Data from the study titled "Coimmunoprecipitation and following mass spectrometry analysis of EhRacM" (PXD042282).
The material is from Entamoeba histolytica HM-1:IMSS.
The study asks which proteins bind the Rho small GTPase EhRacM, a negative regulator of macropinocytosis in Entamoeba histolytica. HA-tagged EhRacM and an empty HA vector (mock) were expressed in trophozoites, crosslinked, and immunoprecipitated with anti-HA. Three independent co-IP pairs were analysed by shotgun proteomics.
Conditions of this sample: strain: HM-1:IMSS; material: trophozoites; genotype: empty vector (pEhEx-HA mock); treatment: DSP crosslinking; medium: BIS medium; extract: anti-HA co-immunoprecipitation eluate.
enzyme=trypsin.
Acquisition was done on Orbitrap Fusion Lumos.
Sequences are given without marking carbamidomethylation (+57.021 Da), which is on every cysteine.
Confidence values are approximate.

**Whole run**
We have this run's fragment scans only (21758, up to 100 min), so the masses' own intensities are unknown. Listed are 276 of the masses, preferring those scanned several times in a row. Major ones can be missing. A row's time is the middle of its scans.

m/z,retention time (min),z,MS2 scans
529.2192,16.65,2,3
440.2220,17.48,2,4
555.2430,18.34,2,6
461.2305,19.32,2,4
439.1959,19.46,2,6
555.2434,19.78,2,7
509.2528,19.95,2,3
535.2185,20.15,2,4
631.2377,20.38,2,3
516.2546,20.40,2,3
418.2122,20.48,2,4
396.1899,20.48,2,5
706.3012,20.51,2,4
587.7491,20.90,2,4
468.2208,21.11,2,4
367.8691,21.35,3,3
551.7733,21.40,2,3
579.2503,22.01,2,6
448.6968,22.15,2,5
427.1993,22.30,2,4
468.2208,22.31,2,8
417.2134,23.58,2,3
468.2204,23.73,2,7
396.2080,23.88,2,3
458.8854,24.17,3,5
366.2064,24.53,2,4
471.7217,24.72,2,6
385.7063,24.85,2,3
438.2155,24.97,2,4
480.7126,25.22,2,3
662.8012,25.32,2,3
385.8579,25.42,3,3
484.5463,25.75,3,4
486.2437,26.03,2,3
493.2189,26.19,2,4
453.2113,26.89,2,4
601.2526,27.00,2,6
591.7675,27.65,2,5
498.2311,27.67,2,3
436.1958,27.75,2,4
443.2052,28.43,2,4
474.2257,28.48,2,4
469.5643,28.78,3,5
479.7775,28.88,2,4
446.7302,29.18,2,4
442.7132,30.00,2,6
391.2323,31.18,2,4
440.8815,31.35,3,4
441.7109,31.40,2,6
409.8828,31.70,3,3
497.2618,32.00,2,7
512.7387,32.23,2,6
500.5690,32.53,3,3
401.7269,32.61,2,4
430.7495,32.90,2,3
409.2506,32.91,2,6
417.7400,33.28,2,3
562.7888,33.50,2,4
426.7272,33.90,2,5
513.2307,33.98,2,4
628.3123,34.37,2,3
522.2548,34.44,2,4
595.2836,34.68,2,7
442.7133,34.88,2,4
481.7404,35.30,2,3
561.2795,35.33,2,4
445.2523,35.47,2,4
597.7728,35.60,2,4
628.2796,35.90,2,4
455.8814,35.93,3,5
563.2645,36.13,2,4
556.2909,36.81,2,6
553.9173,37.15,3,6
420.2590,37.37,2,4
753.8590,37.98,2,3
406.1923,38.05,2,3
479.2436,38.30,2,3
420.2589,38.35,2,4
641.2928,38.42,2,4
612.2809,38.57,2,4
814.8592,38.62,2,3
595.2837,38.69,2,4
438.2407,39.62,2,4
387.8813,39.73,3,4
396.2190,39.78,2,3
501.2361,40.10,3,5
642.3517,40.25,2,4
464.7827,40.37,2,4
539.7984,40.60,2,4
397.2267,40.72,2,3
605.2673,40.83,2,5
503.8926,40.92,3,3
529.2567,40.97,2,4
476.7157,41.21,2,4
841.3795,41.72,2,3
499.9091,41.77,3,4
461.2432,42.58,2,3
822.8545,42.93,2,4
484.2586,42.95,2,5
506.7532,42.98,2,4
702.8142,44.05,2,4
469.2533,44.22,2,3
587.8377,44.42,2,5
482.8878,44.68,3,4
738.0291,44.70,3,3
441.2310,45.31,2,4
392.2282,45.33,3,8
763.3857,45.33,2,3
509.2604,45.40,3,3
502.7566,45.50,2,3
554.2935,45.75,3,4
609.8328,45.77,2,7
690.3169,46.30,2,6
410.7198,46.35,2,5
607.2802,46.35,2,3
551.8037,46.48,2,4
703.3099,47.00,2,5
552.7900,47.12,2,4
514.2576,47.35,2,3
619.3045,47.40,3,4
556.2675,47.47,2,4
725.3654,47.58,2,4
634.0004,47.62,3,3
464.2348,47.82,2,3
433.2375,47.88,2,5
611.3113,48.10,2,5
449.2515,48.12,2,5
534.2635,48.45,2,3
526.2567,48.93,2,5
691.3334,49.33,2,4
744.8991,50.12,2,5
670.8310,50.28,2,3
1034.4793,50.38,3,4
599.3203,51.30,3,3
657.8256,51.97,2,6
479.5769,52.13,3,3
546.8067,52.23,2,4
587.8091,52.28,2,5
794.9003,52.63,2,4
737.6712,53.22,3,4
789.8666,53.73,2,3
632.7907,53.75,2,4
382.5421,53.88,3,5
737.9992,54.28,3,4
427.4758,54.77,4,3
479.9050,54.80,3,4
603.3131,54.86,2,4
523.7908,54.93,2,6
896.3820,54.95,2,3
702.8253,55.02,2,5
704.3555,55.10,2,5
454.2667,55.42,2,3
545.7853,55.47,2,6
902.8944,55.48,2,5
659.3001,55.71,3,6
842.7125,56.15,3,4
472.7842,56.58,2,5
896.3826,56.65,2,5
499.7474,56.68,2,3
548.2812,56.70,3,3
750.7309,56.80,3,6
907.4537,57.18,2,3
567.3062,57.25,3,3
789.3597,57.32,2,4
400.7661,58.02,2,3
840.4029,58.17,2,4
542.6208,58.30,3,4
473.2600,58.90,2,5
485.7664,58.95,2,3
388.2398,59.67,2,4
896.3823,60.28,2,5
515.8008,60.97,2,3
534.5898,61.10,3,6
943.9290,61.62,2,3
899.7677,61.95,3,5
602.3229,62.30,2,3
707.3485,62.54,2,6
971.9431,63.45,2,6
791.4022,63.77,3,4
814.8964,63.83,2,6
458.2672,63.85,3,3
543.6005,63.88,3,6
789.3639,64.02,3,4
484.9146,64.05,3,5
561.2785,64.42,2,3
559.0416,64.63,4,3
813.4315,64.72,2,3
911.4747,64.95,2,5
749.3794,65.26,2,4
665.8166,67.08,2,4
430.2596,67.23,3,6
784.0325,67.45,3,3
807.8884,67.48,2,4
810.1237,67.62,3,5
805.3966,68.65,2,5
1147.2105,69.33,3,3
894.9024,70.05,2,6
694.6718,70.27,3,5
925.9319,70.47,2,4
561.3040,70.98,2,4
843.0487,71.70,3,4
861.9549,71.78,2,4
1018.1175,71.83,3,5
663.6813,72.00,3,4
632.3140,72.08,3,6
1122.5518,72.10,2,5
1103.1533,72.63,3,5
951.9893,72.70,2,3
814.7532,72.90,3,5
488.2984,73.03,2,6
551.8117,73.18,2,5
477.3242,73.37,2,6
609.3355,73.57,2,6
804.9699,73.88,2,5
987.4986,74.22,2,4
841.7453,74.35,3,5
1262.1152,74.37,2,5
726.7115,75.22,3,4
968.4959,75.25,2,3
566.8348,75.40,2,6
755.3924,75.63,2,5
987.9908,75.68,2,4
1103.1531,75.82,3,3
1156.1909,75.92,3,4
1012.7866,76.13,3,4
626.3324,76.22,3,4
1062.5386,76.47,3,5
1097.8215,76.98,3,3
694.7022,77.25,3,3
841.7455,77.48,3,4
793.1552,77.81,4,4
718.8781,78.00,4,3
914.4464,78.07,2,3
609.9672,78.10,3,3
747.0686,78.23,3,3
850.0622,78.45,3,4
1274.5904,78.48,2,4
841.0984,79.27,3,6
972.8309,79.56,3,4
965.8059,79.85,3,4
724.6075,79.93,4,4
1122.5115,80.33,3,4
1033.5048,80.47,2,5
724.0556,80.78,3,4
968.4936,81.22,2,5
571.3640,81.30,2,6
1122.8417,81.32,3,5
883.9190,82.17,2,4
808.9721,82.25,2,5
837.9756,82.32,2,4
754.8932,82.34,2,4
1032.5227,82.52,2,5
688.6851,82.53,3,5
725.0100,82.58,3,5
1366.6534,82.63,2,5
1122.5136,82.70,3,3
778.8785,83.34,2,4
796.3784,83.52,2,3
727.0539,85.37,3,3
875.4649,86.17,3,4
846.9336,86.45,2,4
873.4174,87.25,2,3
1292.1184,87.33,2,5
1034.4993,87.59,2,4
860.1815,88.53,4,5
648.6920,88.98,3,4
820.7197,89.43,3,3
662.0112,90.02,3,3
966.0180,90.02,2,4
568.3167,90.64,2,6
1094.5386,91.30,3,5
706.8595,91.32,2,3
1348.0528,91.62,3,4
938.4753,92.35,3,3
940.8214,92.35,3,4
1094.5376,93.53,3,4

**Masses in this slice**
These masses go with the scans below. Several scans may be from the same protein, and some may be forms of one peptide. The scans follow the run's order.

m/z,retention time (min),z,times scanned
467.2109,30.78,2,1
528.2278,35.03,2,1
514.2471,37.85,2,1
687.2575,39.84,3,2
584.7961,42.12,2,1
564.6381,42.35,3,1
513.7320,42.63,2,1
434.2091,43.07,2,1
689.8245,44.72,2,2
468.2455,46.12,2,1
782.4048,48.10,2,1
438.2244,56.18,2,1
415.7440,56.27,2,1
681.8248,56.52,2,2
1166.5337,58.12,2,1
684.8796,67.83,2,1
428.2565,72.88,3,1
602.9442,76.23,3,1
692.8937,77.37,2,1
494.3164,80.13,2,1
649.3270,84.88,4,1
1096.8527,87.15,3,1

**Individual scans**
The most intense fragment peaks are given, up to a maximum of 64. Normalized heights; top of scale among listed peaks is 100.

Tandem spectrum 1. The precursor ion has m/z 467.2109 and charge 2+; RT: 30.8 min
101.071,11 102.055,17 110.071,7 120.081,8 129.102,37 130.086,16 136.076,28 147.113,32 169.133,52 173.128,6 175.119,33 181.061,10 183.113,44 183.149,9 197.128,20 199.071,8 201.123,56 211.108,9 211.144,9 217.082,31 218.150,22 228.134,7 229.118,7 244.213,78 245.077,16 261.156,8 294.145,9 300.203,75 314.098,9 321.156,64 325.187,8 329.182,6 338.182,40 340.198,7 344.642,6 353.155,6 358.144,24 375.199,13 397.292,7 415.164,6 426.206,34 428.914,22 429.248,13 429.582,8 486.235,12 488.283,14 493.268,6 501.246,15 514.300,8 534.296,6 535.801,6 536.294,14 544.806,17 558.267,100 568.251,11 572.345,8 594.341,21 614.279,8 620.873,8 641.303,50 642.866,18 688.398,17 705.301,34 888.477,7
Proposed peptide: EVM[Oxidation]GYYR - high
Identified fragments: y4 at 558.267; y2-NH3 at 321.156; a2 at 201.123; y5-CH4SO at 641.303; y2 at 338.182; y5 at 705.301; y1 at 175.119; imm. Y at 136.076; b3-H2O at 358.144; a1 at 102.055; y3 at 501.246; b2-H2O at 211.108; b2 at 229.118; b4-H2O at 415.164; y5-NH3 2+ at 344.642; y5 2+ at 353.155

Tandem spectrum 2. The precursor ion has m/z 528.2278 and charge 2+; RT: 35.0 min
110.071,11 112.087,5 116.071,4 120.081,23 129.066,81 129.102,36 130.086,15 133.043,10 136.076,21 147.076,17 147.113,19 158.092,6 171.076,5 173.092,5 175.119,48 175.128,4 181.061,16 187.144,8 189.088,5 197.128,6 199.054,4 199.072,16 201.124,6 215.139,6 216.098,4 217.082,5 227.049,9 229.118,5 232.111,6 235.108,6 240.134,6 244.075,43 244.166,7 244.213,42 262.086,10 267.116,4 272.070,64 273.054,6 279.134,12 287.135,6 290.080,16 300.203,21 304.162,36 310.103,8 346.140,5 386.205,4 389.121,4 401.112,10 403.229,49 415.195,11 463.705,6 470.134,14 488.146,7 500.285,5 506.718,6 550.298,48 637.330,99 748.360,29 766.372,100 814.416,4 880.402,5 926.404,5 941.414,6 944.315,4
Proposed peptide: ECESFVER - high
Identified fragments: y6 at 766.372; y5 at 637.330; b2-H2O at 272.070; y3 at 403.229; y4 at 550.298; y1 at 175.119; y2 at 304.162; y6-H2O at 748.360; imm. F at 120.081; b2 at 290.080; int ES-H2O at 199.072; a2 at 262.086; imm. C(cam) at 133.043; b3-H2O at 401.112; b4-H2O at 488.146; int VE-CO at 201.124; y1-NH3 at 158.092; int SF at 235.108; y2-NH3 at 287.135; y7 2+ at 463.705; int ES at 217.082; y7 at 926.404; int VE at 229.118; imm. R-NH3 at 112.087; int ES-CO at 189.088; y3-NH3 at 386.205

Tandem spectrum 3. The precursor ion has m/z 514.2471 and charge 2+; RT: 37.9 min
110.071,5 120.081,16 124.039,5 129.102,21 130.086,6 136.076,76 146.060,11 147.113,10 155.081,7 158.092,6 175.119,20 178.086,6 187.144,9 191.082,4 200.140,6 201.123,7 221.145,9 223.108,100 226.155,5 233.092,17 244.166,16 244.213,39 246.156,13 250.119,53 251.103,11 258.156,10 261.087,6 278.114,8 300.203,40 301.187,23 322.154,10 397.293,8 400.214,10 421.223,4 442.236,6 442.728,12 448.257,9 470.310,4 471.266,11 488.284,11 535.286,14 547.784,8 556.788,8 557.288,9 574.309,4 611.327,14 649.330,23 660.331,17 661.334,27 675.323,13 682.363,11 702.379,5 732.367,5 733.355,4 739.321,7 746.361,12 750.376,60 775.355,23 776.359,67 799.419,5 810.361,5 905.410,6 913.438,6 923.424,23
Proposed peptide: NYTNSFGPK - high
Identified fragments: imm. Y at 136.076; y7 at 750.376; a2 at 250.119; y3 at 301.187; y6 at 649.330; y1-H2O at 129.102; imm. F at 120.081; y2 at 244.166; y5 at 535.286; y1 at 147.113; y4 at 448.257; b2 at 278.114; b2-NH3 at 261.087; y8 at 913.438; y1-NH3 at 130.086; y2-H2O at 226.155; y7-H2O at 732.367; y7-NH3 at 733.355

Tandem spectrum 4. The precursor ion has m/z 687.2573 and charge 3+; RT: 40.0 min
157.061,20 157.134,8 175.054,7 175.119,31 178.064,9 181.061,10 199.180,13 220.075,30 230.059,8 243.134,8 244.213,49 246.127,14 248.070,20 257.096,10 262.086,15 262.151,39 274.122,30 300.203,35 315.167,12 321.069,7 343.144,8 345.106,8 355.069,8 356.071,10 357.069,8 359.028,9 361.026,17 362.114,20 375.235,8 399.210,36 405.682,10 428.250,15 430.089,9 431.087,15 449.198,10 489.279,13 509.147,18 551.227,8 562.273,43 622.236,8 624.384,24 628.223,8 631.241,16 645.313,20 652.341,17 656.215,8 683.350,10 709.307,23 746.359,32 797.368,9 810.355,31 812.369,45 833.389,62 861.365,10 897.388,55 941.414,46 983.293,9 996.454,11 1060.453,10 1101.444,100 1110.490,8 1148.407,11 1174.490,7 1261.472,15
Proposed peptide: CSNM[Oxidation]FDDNYSTM[Oxidation]YHSR - high
Identified fragments: y7-CH4SO at 833.389; y7 at 897.388; y4 at 562.273; y2 at 262.151; y3 at 399.210; y6-CH4SO at 746.359; y1 at 175.119; y6 at 810.355; a2 at 220.075; y5 at 709.307; y5-CH4SO at 645.313; b3 at 362.114; b2 at 248.070; b4 at 509.147; y8-CH4SO at 996.454; y7 2+ at 449.198; y6 2+ at 405.682; y8 at 1060.453; b8-NH3 at 983.293; y9-CH4SO at 1110.490; a5 at 628.223; b2-H2O at 230.059; b5 at 656.215; int DDN at 345.106; y9 at 1174.490

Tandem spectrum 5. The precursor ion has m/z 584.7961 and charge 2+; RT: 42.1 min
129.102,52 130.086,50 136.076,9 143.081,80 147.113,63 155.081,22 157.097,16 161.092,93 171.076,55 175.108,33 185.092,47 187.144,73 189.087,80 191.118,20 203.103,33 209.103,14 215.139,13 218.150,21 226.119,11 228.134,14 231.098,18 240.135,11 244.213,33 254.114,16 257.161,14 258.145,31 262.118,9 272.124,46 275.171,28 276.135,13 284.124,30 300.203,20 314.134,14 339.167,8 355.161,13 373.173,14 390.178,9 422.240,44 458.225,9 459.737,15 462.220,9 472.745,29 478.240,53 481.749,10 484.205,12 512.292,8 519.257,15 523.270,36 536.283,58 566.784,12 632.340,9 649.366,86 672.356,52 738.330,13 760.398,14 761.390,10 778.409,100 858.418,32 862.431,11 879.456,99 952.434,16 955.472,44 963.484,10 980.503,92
Proposed peptide: STTTELNFQK - high
Identified fragments: y6 at 778.409; y7 at 879.456; a2 at 161.092; y8 at 980.503; y5 at 649.366; b2 at 189.087; y1 at 147.113; y4 at 536.283; b2-H2O at 171.076; y1-H2O at 129.102; y1-NH3 at 130.086; int TT-H2O at 185.092; b3-H2O at 272.124; y3 at 422.240; int TT at 203.103; int TT-CO at 175.108; y2-NH3 at 258.145; y2 at 275.171; int TE at 231.098; y4-NH3 at 519.257; y2-H2O at 257.161; int LN at 228.134; y6-H2O at 760.398; b4-H2O at 373.173; int FQ at 276.135; y7-NH3 at 862.431; y8-NH3 at 963.484; y8-H2O 2+ at 481.749; y6-NH3 at 761.390; int TELN at 458.225; int NF at 262.118; y5-NH3 at 632.340; int NFQ at 390.178

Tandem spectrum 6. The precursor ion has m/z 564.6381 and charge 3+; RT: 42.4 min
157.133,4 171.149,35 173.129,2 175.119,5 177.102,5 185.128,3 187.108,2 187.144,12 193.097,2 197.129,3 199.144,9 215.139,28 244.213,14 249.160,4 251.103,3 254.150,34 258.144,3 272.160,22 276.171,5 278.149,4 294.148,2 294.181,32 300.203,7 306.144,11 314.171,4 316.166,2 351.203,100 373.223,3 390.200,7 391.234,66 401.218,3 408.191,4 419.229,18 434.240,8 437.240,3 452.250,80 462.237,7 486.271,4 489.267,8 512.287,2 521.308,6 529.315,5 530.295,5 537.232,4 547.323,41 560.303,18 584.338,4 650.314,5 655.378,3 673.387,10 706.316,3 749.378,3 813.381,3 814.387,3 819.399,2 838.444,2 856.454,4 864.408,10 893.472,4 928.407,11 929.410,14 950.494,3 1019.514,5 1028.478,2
Proposed peptide: KVTTPGASGGYLAVNEK - fairly high
Identified fragments: y5 at 560.303; y6 at 673.387; y4 at 489.267; y3 at 390.200; b11 at 1019.514; b10 at 856.454; b6 at 584.338; y8 at 893.472; y9 at 950.494; y2-H2O at 258.144; b7 at 655.378; b10-H2O at 838.444
Likely also present: VVDYLENM[Oxidation]K (2+, m/z 563.78): b2 at 199.144; y2 at 294.148; b3 at 314.171; y3 at 408.191; y4 at 537.232; y5 at 650.314; y6 at 813.381; y7 at 928.407

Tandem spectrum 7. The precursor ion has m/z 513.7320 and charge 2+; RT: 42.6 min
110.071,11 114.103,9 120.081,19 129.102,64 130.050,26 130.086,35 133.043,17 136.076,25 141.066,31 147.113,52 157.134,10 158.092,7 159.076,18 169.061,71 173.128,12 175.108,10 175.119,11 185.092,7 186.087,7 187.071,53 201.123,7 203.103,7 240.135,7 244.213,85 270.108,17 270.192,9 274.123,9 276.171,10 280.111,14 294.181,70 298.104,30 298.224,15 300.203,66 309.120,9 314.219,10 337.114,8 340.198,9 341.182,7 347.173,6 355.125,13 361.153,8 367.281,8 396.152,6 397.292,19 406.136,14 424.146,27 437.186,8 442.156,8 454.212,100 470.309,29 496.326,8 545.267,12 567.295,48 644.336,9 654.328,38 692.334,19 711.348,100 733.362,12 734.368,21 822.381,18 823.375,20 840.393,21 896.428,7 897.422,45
Proposed peptide: EGEGSLCFK - high
Identified fragments: y3 at 454.212; y6 at 711.348; b2-H2O at 169.061; y2 at 294.181; y1-H2O at 129.102; b2 at 187.071; y1 at 147.113; y4 at 567.295; y8 at 897.422; y5 at 654.328; y1-NH3 at 130.086; b3-H2O at 298.104; y7 at 840.393; imm. F at 120.081; a2 at 159.076; y7-H2O at 822.381; imm. C(cam) at 133.043; b4-H2O at 355.125; int SL-CO at 173.128; y2-H2O at 276.171; int LC at 274.123; b5-H2O at 442.156; int SLC at 361.153; y3-NH3 at 437.186; int SL at 201.123; y6-H2O 2+ at 347.173

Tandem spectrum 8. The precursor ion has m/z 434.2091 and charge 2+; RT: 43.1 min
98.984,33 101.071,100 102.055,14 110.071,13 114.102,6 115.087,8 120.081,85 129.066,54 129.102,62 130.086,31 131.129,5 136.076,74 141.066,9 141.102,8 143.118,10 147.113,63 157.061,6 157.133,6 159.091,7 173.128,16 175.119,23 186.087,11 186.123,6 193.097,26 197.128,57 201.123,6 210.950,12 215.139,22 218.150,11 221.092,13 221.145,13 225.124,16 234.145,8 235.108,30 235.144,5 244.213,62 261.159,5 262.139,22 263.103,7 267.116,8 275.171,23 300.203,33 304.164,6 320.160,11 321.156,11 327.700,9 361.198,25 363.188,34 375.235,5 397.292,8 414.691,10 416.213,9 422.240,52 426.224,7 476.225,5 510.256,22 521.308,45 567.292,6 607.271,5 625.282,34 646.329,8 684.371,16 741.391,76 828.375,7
Proposed peptide: ELDFTDK - high
Identified fragments: imm. F at 120.081; y1 at 147.113; y1-H2O at 129.102; y3 at 363.188; y5 at 625.282; y1-NH3 at 130.086; a2 at 215.139; y2 at 262.139; y4 at 510.256; b2-H2O at 225.124; a1 at 102.055; y5-H2O at 607.271

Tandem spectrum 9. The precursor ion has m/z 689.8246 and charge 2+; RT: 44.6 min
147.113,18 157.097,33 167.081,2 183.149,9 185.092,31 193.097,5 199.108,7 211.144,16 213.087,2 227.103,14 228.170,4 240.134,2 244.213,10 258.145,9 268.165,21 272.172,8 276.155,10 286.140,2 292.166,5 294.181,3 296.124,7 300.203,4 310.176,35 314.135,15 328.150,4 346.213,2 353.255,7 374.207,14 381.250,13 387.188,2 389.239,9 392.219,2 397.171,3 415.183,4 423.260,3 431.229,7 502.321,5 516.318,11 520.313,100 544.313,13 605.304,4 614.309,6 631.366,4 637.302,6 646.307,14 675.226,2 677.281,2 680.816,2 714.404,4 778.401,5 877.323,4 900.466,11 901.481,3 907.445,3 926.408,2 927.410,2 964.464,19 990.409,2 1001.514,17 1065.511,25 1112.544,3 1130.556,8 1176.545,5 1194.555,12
Proposed peptide: SPETGEM[Oxidation]ELLEK - high
Identified fragments: a2 at 157.097; b2 at 185.092; y9 at 1065.511; y8 at 964.464; y1 at 147.113; y9-CH4SO at 1001.514; b3 at 314.135; y11 2+ at 646.307; y10 at 1194.555; y8-CH4SO at 900.466; y2 at 276.155; y2-H2O at 258.145; y3 at 389.239; y10-CH4SO at 1130.556; b3-H2O at 296.124; y11-CH4SO 2+ at 614.309; y11-H2O 2+ at 637.302; y4 at 502.321; y10-H2O at 1176.545; y6 at 778.401; b4 at 415.183; int PET at 328.150; y5 at 631.366; y6-CH4SO at 714.404; b8 at 877.323; y7 at 907.445; b4-H2O at 397.171; b9 at 990.409; parent-H2O 2+ at 680.816; b2-H2O at 167.081; b9-CH4SO M+1 at 927.410; a4 at 387.188; b9-CH4SO at 926.408; a3 at 286.140

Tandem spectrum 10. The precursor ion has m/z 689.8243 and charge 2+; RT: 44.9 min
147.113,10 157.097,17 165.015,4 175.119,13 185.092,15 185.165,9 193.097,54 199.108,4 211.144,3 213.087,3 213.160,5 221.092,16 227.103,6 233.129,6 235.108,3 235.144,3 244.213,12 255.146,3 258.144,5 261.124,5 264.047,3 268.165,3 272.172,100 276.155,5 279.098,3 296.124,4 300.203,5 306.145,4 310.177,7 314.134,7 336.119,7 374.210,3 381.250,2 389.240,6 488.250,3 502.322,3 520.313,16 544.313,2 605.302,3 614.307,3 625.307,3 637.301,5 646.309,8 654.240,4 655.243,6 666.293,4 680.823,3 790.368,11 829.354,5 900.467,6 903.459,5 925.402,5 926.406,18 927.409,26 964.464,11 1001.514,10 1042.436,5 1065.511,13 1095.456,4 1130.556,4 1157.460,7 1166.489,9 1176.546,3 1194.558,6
Same precursor as scan 9 and at about the same time. Recurring here: scan 9's y1, y2, y3, y4, y8, y9, y10 and y11 2+.
Proposed peptide: SPETGEM[Oxidation]ELLEK - high
Identified fragments: b9-CH4SO at 926.406; a2 at 157.097; b2 at 185.092; y9 at 1065.511; y8 at 964.464; y9-CH4SO at 1001.514; y1 at 147.113; y11 2+ at 646.309; b3 at 314.134; y8-CH4SO at 900.467; y3 at 389.240; y10 at 1194.558; y2-H2O at 258.144; y11-H2O 2+ at 637.301; y2 at 276.155; y10-CH4SO at 1130.556; b3-H2O at 296.124; y11-CH4SO 2+ at 614.307; y10-H2O at 1176.546; y4 at 502.322; parent-H2O 2+ at 680.823

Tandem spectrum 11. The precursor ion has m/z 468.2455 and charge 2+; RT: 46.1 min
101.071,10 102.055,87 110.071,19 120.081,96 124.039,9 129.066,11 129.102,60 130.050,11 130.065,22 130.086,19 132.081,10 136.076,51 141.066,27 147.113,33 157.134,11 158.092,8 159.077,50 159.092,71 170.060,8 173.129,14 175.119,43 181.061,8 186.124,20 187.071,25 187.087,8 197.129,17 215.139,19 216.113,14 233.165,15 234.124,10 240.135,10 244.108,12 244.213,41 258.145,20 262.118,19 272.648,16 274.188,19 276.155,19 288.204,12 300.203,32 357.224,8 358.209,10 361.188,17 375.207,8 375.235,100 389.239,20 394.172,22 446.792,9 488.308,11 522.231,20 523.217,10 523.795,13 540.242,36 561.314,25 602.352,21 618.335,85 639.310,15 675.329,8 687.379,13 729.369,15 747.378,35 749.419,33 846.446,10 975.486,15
Proposed peptide: GEFNVIEK - high
Identified fragments: imm. F at 120.081; imm. E at 102.055; y1-H2O at 129.102; a2 at 159.077; y6 at 749.419; y1 at 147.113; b2 at 187.071; y5 at 602.352; y2-H2O at 258.145; y3 at 389.239; y2 at 276.155; y1-NH3 at 130.086; int FNV at 361.188; y4 at 488.308
Likely also present: ENGKEVEGWSIR (3+, m/z 468.57): y1 at 175.119; y2 at 288.204; y3 at 375.235; y4 at 561.314; y5 at 618.335; y6 at 747.378; y7 at 846.446; y8 at 975.486

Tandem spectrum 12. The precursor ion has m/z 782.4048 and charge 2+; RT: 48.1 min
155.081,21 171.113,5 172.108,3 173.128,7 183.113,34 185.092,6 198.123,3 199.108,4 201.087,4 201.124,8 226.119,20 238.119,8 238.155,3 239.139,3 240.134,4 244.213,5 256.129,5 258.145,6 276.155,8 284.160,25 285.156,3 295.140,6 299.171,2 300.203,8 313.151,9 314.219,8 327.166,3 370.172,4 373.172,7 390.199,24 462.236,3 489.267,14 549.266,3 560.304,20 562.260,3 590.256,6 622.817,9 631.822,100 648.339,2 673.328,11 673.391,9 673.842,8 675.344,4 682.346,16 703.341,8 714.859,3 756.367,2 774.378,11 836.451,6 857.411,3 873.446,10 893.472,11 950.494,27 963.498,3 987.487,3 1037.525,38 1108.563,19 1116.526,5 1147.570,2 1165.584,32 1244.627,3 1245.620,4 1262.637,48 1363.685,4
Compared with scan 6, the neutral mass is about 128.10 Da lighter. The peaks in common include that scan's y3, y4, y5, y6, y8 and y9.
Proposed peptide: VTTPGASGGYLAVNEK - high
Identified fragments: y13 2+ at 631.822; y13 at 1262.637; y10 at 1037.525; b2-H2O at 183.113; y12 at 1165.584; y9 at 950.494; b3-H2O at 284.160; y3 at 390.199; int PG at 155.081; int PGA at 226.119; y5 at 560.304; y11 at 1108.563; y14 2+ at 682.346; y4 at 489.267; y8 at 893.472; int PGAS at 313.151; y6 at 673.391; y13-H2O 2+ at 622.817; y2 at 276.155; b2 at 201.124; int TPG-H2O at 238.119; a2 at 173.128; y3-NH3 at 373.172; y2-H2O at 258.145; y7 at 836.451; int TPG at 256.129; int AV at 171.113; y14 at 1363.685; y13-NH3 at 1245.620; int TP at 199.108; int PGASG at 370.172; int TPGA at 327.166; int AVN at 285.156; y13-H2O at 1244.627; y12-H2O at 1147.570

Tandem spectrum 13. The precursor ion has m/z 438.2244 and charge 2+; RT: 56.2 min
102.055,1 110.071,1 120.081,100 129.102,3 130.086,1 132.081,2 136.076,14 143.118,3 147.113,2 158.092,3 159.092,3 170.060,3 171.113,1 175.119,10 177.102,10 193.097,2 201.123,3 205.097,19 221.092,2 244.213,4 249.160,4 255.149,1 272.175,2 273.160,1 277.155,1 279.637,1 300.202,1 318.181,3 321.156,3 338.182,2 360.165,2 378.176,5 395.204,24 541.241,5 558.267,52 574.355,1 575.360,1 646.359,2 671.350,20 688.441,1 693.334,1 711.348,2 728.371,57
Proposed peptide: FGLYGYR - high
Identified fragments: imm. F at 120.081; y6 at 728.371; y4 at 558.267; y3 at 395.204; y5 at 671.350; b2 at 205.097; imm. Y at 136.076; a2 at 177.102; y1 at 175.119; y4-NH3 at 541.241; y3-NH3 at 378.176; int LY-CO at 249.160; y2-NH3 at 321.156; b3 at 318.181; y1-NH3 at 158.092; int GL-CO at 143.118; int YG at 221.092; int YG-CO at 193.097; y2 at 338.182; y6-NH3 at 711.348; int LY at 277.155; int GL at 171.113; y4 2+ at 279.637

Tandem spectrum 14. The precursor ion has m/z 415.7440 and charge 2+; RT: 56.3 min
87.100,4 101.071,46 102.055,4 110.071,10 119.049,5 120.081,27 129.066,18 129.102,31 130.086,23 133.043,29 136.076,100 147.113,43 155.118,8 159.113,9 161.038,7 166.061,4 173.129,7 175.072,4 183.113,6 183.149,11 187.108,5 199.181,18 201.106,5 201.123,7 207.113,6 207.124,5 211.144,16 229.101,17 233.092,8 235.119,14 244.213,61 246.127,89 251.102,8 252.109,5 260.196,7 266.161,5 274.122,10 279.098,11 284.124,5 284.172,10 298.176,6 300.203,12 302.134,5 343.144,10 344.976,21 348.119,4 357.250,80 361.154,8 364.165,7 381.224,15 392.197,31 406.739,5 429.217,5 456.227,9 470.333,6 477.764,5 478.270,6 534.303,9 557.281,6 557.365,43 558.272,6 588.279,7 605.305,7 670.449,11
Proposed peptide: CLSLPLK - high
Identified fragments: a2 at 246.127; y3 at 357.250; y5 at 557.365; y1 at 147.113; y1-H2O at 129.102; a1 at 133.043; y1-NH3 at 130.086; y6 at 670.449; b3-H2O at 343.144; b2 at 274.122; b4-H2O at 456.227; b3 at 361.154; y2 at 260.196; y4 at 470.333; int SLP at 298.176; parent-H2O 2+ at 406.739

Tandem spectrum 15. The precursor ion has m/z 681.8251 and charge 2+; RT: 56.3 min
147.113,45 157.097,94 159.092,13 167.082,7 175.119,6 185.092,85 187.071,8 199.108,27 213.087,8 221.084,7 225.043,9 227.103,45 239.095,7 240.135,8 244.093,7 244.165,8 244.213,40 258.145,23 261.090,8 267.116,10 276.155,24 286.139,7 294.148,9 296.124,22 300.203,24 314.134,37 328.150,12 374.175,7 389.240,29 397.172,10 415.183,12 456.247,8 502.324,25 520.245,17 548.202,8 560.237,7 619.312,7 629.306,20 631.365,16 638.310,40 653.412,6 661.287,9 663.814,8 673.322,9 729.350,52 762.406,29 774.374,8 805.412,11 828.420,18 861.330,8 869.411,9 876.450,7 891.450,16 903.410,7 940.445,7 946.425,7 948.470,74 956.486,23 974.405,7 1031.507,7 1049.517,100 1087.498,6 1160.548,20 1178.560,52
Relative to scan 10, this peptide measures about 16.00 Da lighter. Recurring here: that scan's b2, b3, y1, y2, y3 and y4. Moved by the same mass, divided by the ion's charge: scan 10's y8 to 948.470, y9 to 1049.517, y10 to 1178.560, y11 2+ to 638.310.
Proposed peptide: SPETGEMELLEK - high
Identified fragments: y9 at 1049.517; a2 at 157.097; b2 at 185.092; y8 at 948.470; y10 at 1178.560; y1 at 147.113; int PE at 227.103; y11 2+ at 638.310; b3 at 314.134; y6 at 762.406; y3 at 389.240; int PE-CO at 199.108; y4 at 502.324; y2 at 276.155; y2-H2O at 258.145; b3-H2O at 296.124; y10-H2O at 1160.548; y11-H2O 2+ at 629.306; y5 at 631.365; y7 at 891.450; int PET at 328.150; b4 at 415.183; b4-H2O at 397.172; b8 at 861.330; int EM at 261.090; int GE at 187.071; int MEL at 374.175; b9 at 974.405; b2-H2O at 167.082; a3 at 286.139; y9-H2O at 1031.507; b10 at 1087.498

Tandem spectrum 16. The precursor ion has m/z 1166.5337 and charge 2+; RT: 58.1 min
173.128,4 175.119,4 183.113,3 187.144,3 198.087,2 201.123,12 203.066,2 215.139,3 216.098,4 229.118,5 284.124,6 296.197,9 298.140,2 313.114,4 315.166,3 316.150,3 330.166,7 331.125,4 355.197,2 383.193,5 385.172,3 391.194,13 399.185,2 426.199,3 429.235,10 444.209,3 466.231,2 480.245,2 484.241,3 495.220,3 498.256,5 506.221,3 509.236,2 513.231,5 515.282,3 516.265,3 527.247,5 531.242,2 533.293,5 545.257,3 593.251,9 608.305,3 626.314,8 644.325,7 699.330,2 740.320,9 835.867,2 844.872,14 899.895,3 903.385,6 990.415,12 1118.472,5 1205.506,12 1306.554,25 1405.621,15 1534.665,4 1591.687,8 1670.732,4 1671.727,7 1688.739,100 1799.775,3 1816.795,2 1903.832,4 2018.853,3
Proposed peptide: VTIDSQPGEVTSQSYFSDSER - high
Identified fragments: y15 at 1688.739; y11 at 1306.554; y12 at 1405.621; y15 2+ at 844.872; y3 at 391.194; y10 at 1205.506; b2 at 201.123; y8 at 990.415; b4 at 429.235; y6 at 740.320; b3-H2O at 296.197; y5 at 593.251; b6-H2O at 626.314; y14 at 1591.687; int TID at 330.166; b6 at 644.325; y15-NH3 at 1671.727; y7 at 903.385; int PGE at 284.124; int PGEV at 383.193; y9 at 1118.472; int ID at 229.118; b5-H2O at 498.256; int DSQ at 331.125; y15-H2O at 1670.732; y1 at 175.119; y13 at 1534.665; a2 at 173.128; int SQ at 216.098; y17 at 1903.832; int DSQ-H2O at 313.114; y4 at 506.221; b5 at 516.265; int TI-CO at 187.144; y16-H2O 2+ at 899.895; b2-H2O at 183.113; int TI at 215.139; y16-NH3 at 1799.775; y18 at 2018.853; int IDSQ at 444.209; int IDS at 316.150; int PGEVT at 484.241; int DS at 203.066; y16 at 1816.795; int IDS-H2O at 298.140; y15-H2O 2+ at 835.867; int SQ-H2O at 198.087

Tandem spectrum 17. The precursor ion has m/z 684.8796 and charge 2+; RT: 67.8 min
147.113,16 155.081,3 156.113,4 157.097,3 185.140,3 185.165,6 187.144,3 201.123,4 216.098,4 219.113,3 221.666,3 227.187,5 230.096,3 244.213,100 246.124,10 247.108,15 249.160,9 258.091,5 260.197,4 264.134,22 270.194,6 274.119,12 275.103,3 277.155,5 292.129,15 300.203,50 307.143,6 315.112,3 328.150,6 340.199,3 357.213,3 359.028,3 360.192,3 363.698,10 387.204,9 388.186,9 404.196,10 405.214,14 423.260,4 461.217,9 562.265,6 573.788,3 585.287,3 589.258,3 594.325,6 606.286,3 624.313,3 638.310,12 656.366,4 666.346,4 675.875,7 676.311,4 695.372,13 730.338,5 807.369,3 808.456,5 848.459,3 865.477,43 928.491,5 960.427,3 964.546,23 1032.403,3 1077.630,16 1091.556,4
Proposed peptide: QYLVGLTGNYLK - high
Identified fragments: y8 at 865.477; y9 at 964.546; a2 at 264.134; y1 at 147.113; y10 at 1077.630; b2 at 292.129; b3 at 405.214; y6 at 695.372; b2-H2O at 274.119; int YL-CO at 249.160; b3-NH3 at 388.186; b3-H2O at 387.204; parent-H2O 2+ at 675.875; y5 at 594.325; y7 at 808.456; b9-H2O at 928.491; int YL at 277.155; y2 at 260.197; y3 at 423.260; b10-H2O at 1091.556; int VG at 157.097; b2-NH3 at 275.103; y8-NH3 at 848.459

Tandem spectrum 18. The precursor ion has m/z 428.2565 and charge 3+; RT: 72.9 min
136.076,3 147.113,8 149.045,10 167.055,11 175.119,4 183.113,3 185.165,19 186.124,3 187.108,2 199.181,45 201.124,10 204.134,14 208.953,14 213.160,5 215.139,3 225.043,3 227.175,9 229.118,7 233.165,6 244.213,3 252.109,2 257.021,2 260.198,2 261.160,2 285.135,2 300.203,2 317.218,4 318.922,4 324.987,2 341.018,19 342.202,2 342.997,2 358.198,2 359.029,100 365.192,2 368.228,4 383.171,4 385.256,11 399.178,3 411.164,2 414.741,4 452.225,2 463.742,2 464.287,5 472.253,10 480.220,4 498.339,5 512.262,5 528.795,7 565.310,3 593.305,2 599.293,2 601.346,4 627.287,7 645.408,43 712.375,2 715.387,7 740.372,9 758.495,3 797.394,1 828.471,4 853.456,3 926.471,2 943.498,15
Proposed peptide: LIIDINHFIGK - high
Identified fragments: a2 at 199.181; y8 at 943.498; y2 at 204.134; y8 2+ at 472.253; b2 at 227.175; y1 at 147.113; y9 2+ at 528.795; y6 at 715.387; int INHF at 512.262; y4 at 464.287; int DINH at 480.220; y7 at 828.471; y5 at 601.346; y7 2+ at 414.741; y3 at 317.218; int NHF at 399.178; y2-H2O at 186.124; y8-NH3 2+ at 463.742; int IID at 342.202; y8-NH3 at 926.471; y6 2+ at 358.198; int INH at 365.192; y2-NH3 at 187.108

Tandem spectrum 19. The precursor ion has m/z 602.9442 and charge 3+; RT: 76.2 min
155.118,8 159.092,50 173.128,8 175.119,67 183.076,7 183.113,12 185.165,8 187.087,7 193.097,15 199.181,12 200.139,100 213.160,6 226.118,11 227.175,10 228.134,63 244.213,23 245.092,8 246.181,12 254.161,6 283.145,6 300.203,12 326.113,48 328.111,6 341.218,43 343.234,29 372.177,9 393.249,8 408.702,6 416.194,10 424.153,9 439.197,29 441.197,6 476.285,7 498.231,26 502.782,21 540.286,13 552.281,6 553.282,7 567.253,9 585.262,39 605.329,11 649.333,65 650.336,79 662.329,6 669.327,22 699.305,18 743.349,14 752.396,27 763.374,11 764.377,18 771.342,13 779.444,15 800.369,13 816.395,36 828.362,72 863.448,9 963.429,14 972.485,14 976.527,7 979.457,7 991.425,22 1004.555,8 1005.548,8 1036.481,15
Proposed peptide: RPEDSWGYFEM[Oxidation]FVK - high
Identified fragments: b7 at 828.362; imm. W at 159.092; b5 at 585.262; y6 at 816.395; y6-CH4SO at 752.396; b4 at 498.231; b8 at 991.425; y5 at 669.327; y8 at 1036.481; a6 at 743.349; y8-CH4SO at 972.485; a8 at 963.429; a7 at 800.369; b6 at 771.342; y4 at 540.286; y2 at 246.181; y5-CH4SO at 605.329; int FEM[Oxidation] at 424.153; b5-H2O at 567.253; y3 at 393.249; y4-CH4SO at 476.285; y7 at 979.457; b2 at 254.161; y6 2+ at 408.702

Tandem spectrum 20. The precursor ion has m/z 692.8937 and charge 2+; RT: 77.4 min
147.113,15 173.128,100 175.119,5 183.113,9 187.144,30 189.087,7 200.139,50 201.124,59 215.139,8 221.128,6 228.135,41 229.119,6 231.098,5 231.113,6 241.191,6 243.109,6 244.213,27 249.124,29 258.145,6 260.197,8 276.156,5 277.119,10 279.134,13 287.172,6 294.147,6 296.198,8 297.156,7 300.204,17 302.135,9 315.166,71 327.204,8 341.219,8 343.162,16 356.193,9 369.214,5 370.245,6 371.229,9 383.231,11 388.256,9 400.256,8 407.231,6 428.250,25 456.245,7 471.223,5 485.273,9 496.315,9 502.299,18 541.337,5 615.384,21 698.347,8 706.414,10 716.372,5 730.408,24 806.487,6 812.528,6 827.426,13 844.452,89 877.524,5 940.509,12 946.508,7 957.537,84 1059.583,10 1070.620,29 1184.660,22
Proposed peptide: SLNLLNDLNQLK - high
Identified fragments: a2 at 173.128; y7 at 844.452; y8 at 957.537; b3 at 315.166; b2 at 201.124; int LN-CO at 200.139; int LN at 228.135; y9 at 1070.620; b4 at 428.250; y6 at 730.408; y10 at 1184.660; y5 at 615.384; y4 at 502.299; int LND at 343.162; y1 at 147.113; y7-NH3 at 827.426; y8-NH3 at 940.509; y3-NH3 at 371.229; y3 at 388.256; y4-NH3 at 485.273; b2-H2O at 183.113; int LNQ at 356.193; y2 at 260.197; int LNL at 341.219; a4 at 400.256; int LLND at 456.245; b3-H2O at 297.156; int NQ at 243.109; y3-H2O at 370.245; int DL at 229.119; a3 at 287.172; b5 at 541.337; int DLNQ at 471.223

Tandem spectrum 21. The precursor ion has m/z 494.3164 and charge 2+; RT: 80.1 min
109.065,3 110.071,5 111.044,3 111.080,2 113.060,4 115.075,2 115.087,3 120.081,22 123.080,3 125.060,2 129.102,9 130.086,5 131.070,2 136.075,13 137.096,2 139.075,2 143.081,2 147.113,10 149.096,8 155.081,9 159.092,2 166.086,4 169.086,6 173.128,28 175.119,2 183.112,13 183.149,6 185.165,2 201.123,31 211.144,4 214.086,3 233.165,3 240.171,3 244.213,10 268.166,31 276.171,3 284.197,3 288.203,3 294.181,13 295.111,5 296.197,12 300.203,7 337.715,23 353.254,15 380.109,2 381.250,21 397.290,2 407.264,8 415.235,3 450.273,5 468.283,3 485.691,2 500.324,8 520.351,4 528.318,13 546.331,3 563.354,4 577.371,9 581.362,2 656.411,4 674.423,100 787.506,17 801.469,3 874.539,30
Proposed peptide: ISLPGLLFK - high
Identified fragments: y6 at 674.423; b2 at 201.123; int LPG at 268.166; y8 at 874.539; a2 at 173.128; y6 2+ at 337.715; imm. F at 120.081; int LPGL at 381.250; y7 at 787.506; int PGLLF at 528.318; y2 at 294.181; b2-H2O at 183.112; b3-H2O at 296.197; y1 at 147.113; int PG at 155.081; y5 at 577.371; y1-H2O at 129.102; y3 at 407.264; int LP-CO at 183.149; y1-NH3 at 130.086; b5-H2O at 450.273; y4 at 520.351; int LP at 211.144; b6-H2O at 563.354; int GLL at 284.197; y2-H2O at 276.171; b5 at 468.283; b6 at 581.362

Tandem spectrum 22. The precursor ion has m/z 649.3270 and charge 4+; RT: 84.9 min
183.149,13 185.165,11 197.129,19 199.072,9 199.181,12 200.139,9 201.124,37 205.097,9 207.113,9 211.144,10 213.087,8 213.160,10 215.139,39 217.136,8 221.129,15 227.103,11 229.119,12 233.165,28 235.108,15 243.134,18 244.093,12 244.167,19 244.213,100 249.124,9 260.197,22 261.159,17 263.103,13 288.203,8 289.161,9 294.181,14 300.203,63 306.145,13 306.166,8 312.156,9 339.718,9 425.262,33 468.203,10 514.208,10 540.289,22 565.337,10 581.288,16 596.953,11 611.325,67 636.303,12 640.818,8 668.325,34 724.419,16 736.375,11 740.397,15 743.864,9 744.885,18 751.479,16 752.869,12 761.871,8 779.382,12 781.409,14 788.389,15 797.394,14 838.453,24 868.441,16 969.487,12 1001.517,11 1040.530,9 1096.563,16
Proposed peptide: ELDNEKIHEAIETAYNIADHLR - fairly high
Identified fragments: y5 at 611.325; a2 at 215.139; y3 at 425.262; y7 at 838.453; y4 at 540.289; b2 at 243.134; b14-H2O 2+ at 788.389; b14 2+ at 797.394; b13-H2O 2+ at 752.869; y8 at 1001.517; y5 2+ at 306.166; y2 at 288.203; b13 2+ at 761.871

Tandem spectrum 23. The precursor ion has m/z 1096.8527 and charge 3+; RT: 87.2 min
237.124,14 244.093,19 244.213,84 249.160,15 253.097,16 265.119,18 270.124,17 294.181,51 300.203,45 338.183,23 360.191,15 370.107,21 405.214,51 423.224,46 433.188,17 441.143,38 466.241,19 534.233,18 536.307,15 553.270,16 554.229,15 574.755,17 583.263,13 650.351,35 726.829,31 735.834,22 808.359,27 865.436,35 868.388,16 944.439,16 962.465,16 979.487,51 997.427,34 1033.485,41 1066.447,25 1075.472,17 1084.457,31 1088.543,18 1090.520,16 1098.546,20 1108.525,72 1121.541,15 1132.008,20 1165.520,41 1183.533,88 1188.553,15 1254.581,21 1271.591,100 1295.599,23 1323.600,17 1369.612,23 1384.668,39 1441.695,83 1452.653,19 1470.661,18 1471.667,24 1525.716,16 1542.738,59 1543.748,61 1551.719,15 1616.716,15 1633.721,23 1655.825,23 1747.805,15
Proposed peptide: SLHQSSNNESVWTYLTGLYENSQNIEFK - high
Identified fragments: y10 at 1271.591; b11 at 1183.533; y12 at 1441.695; y9 at 1108.525; y13 M+1 at 1543.748; y13 at 1542.738; y8 at 979.487; y2 at 294.181; y3-H2O at 405.214; y3 at 423.224; b11-H2O at 1165.520; y11 at 1384.668; y5 at 650.351; y7 at 865.436; b9 at 997.427; b13-H2O 2+ at 726.829; b10 at 1084.457; b14-H2O 2+ at 808.359; b10-H2O at 1066.447; b13 M+1 at 1471.667; b3 at 338.183; b12 at 1369.612; b14 at 1633.721; y14 at 1655.825; b13 2+ at 735.834; b4 at 466.241; b13-H2O at 1452.653; int NE at 244.093; b13 at 1470.661; int TY at 265.119; y8-NH3 at 962.465; y13-NH3 at 1525.716; b8 at 868.388; b5 at 553.270; y9-H2O at 1090.520; y4 at 536.307; int TY-CO at 237.124; b11-H2O 2+ at 583.263

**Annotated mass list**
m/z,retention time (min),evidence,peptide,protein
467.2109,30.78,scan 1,EVM[Oxidation]GYYR,Protein farnesyltransferase/geranylgeranyltransferase type-1 subunit alpha (A0A8U0WPZ6)
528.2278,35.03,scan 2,ECESFVER,Protein farnesyltransferase/geranylgeranyltransferase type-1 subunit alpha (A0A8U0WPZ6)
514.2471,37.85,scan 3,NYTNSFGPK,EHI_015380
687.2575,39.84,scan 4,CSNM[Oxidation]FDDNYSTM[Oxidation]YHSR,EHI_015380
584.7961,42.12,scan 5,STTTELNFQK,EHI_015380
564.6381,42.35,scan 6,KVTTPGASGGYLAVNEK,EHI_015380
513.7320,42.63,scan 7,EGEGSLCFK,EHI_015380
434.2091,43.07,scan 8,ELDFTDK,Protein farnesyltransferase/geranylgeranyltransferase type-1 subunit alpha (A0A8U0WPZ6)
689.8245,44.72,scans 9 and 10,SPETGEM[Oxidation]ELLEK,EHI_015380
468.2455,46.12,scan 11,GEFNVIEK,Protein farnesyltransferase/geranylgeranyltransferase type-1 subunit alpha (A0A8U0WPZ6)
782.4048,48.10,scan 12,VTTPGASGGYLAVNEK,EHI_015380
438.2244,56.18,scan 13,FGLYGYR,EHI_015380
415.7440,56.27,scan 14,CLSLPLK,EHI_015380
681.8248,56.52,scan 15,SPETGEMELLEK,EHI_015380
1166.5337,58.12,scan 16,VTIDSQPGEVTSQSYFSDSER,EHI_015380
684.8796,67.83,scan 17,QYLVGLTGNYLK,Protein farnesyltransferase/geranylgeranyltransferase type-1 subunit alpha (A0A8U0WPZ6)
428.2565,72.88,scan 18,LIIDINHFIGK,"Vacuolar protein sorting 35, putative (C4M8Z4)"
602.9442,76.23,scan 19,RPEDSWGYFEM[Oxidation]FVK,EHI_015380
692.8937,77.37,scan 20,SLNLLNDLNQLK,Protein farnesyltransferase/geranylgeranyltransferase type-1 subunit alpha (A0A8U0WPZ6)
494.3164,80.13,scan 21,ISLPGLLFK,"Vacuolar protein sorting 35, putative (C4M8Z4)"
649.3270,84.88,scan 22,ELDNEKIHEAIETAYNIADHLR,"Vacuolar protein sorting 35, putative (C4M8Z4)"
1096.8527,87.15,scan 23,SLHQSSNNESVWTYLTGLYENSQNIEFK,Protein farnesyltransferase/geranylgeranyltransferase type-1 subunit alpha (A0A8U0WPZ6)

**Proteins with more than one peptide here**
- Scans 1, 2, 8, 11, 17, 20 and 23: 7 peptides of Protein farnesyltransferase/geranylgeranyltransferase type-1 subunit alpha (EHI_074760, A0A8U0WPZ6). These scans cover residues 38-44, 115-133, 188-235 and 237-244 of its 298 residues.
- Scans 3, 4, 5, 6, 7, 9, 10, 12, 13, 14, 15, 16 and 19: 11 peptides of Antigenic protein P1 (EHI_015380, P20302). These scans cover residues 860-866, 873-888, 919-944, 950-959, 995-1003, 1011-1036, 1042-1048 and 1057-1077 of its 1113 residues.
- Scans 18, 21 and 22: 3 peptides of Vacuolar protein sorting 35, putative (EHI_086580, C4M8Z4). These scans cover residues 35-56, 360-370 and 503-511 of its 706 residues.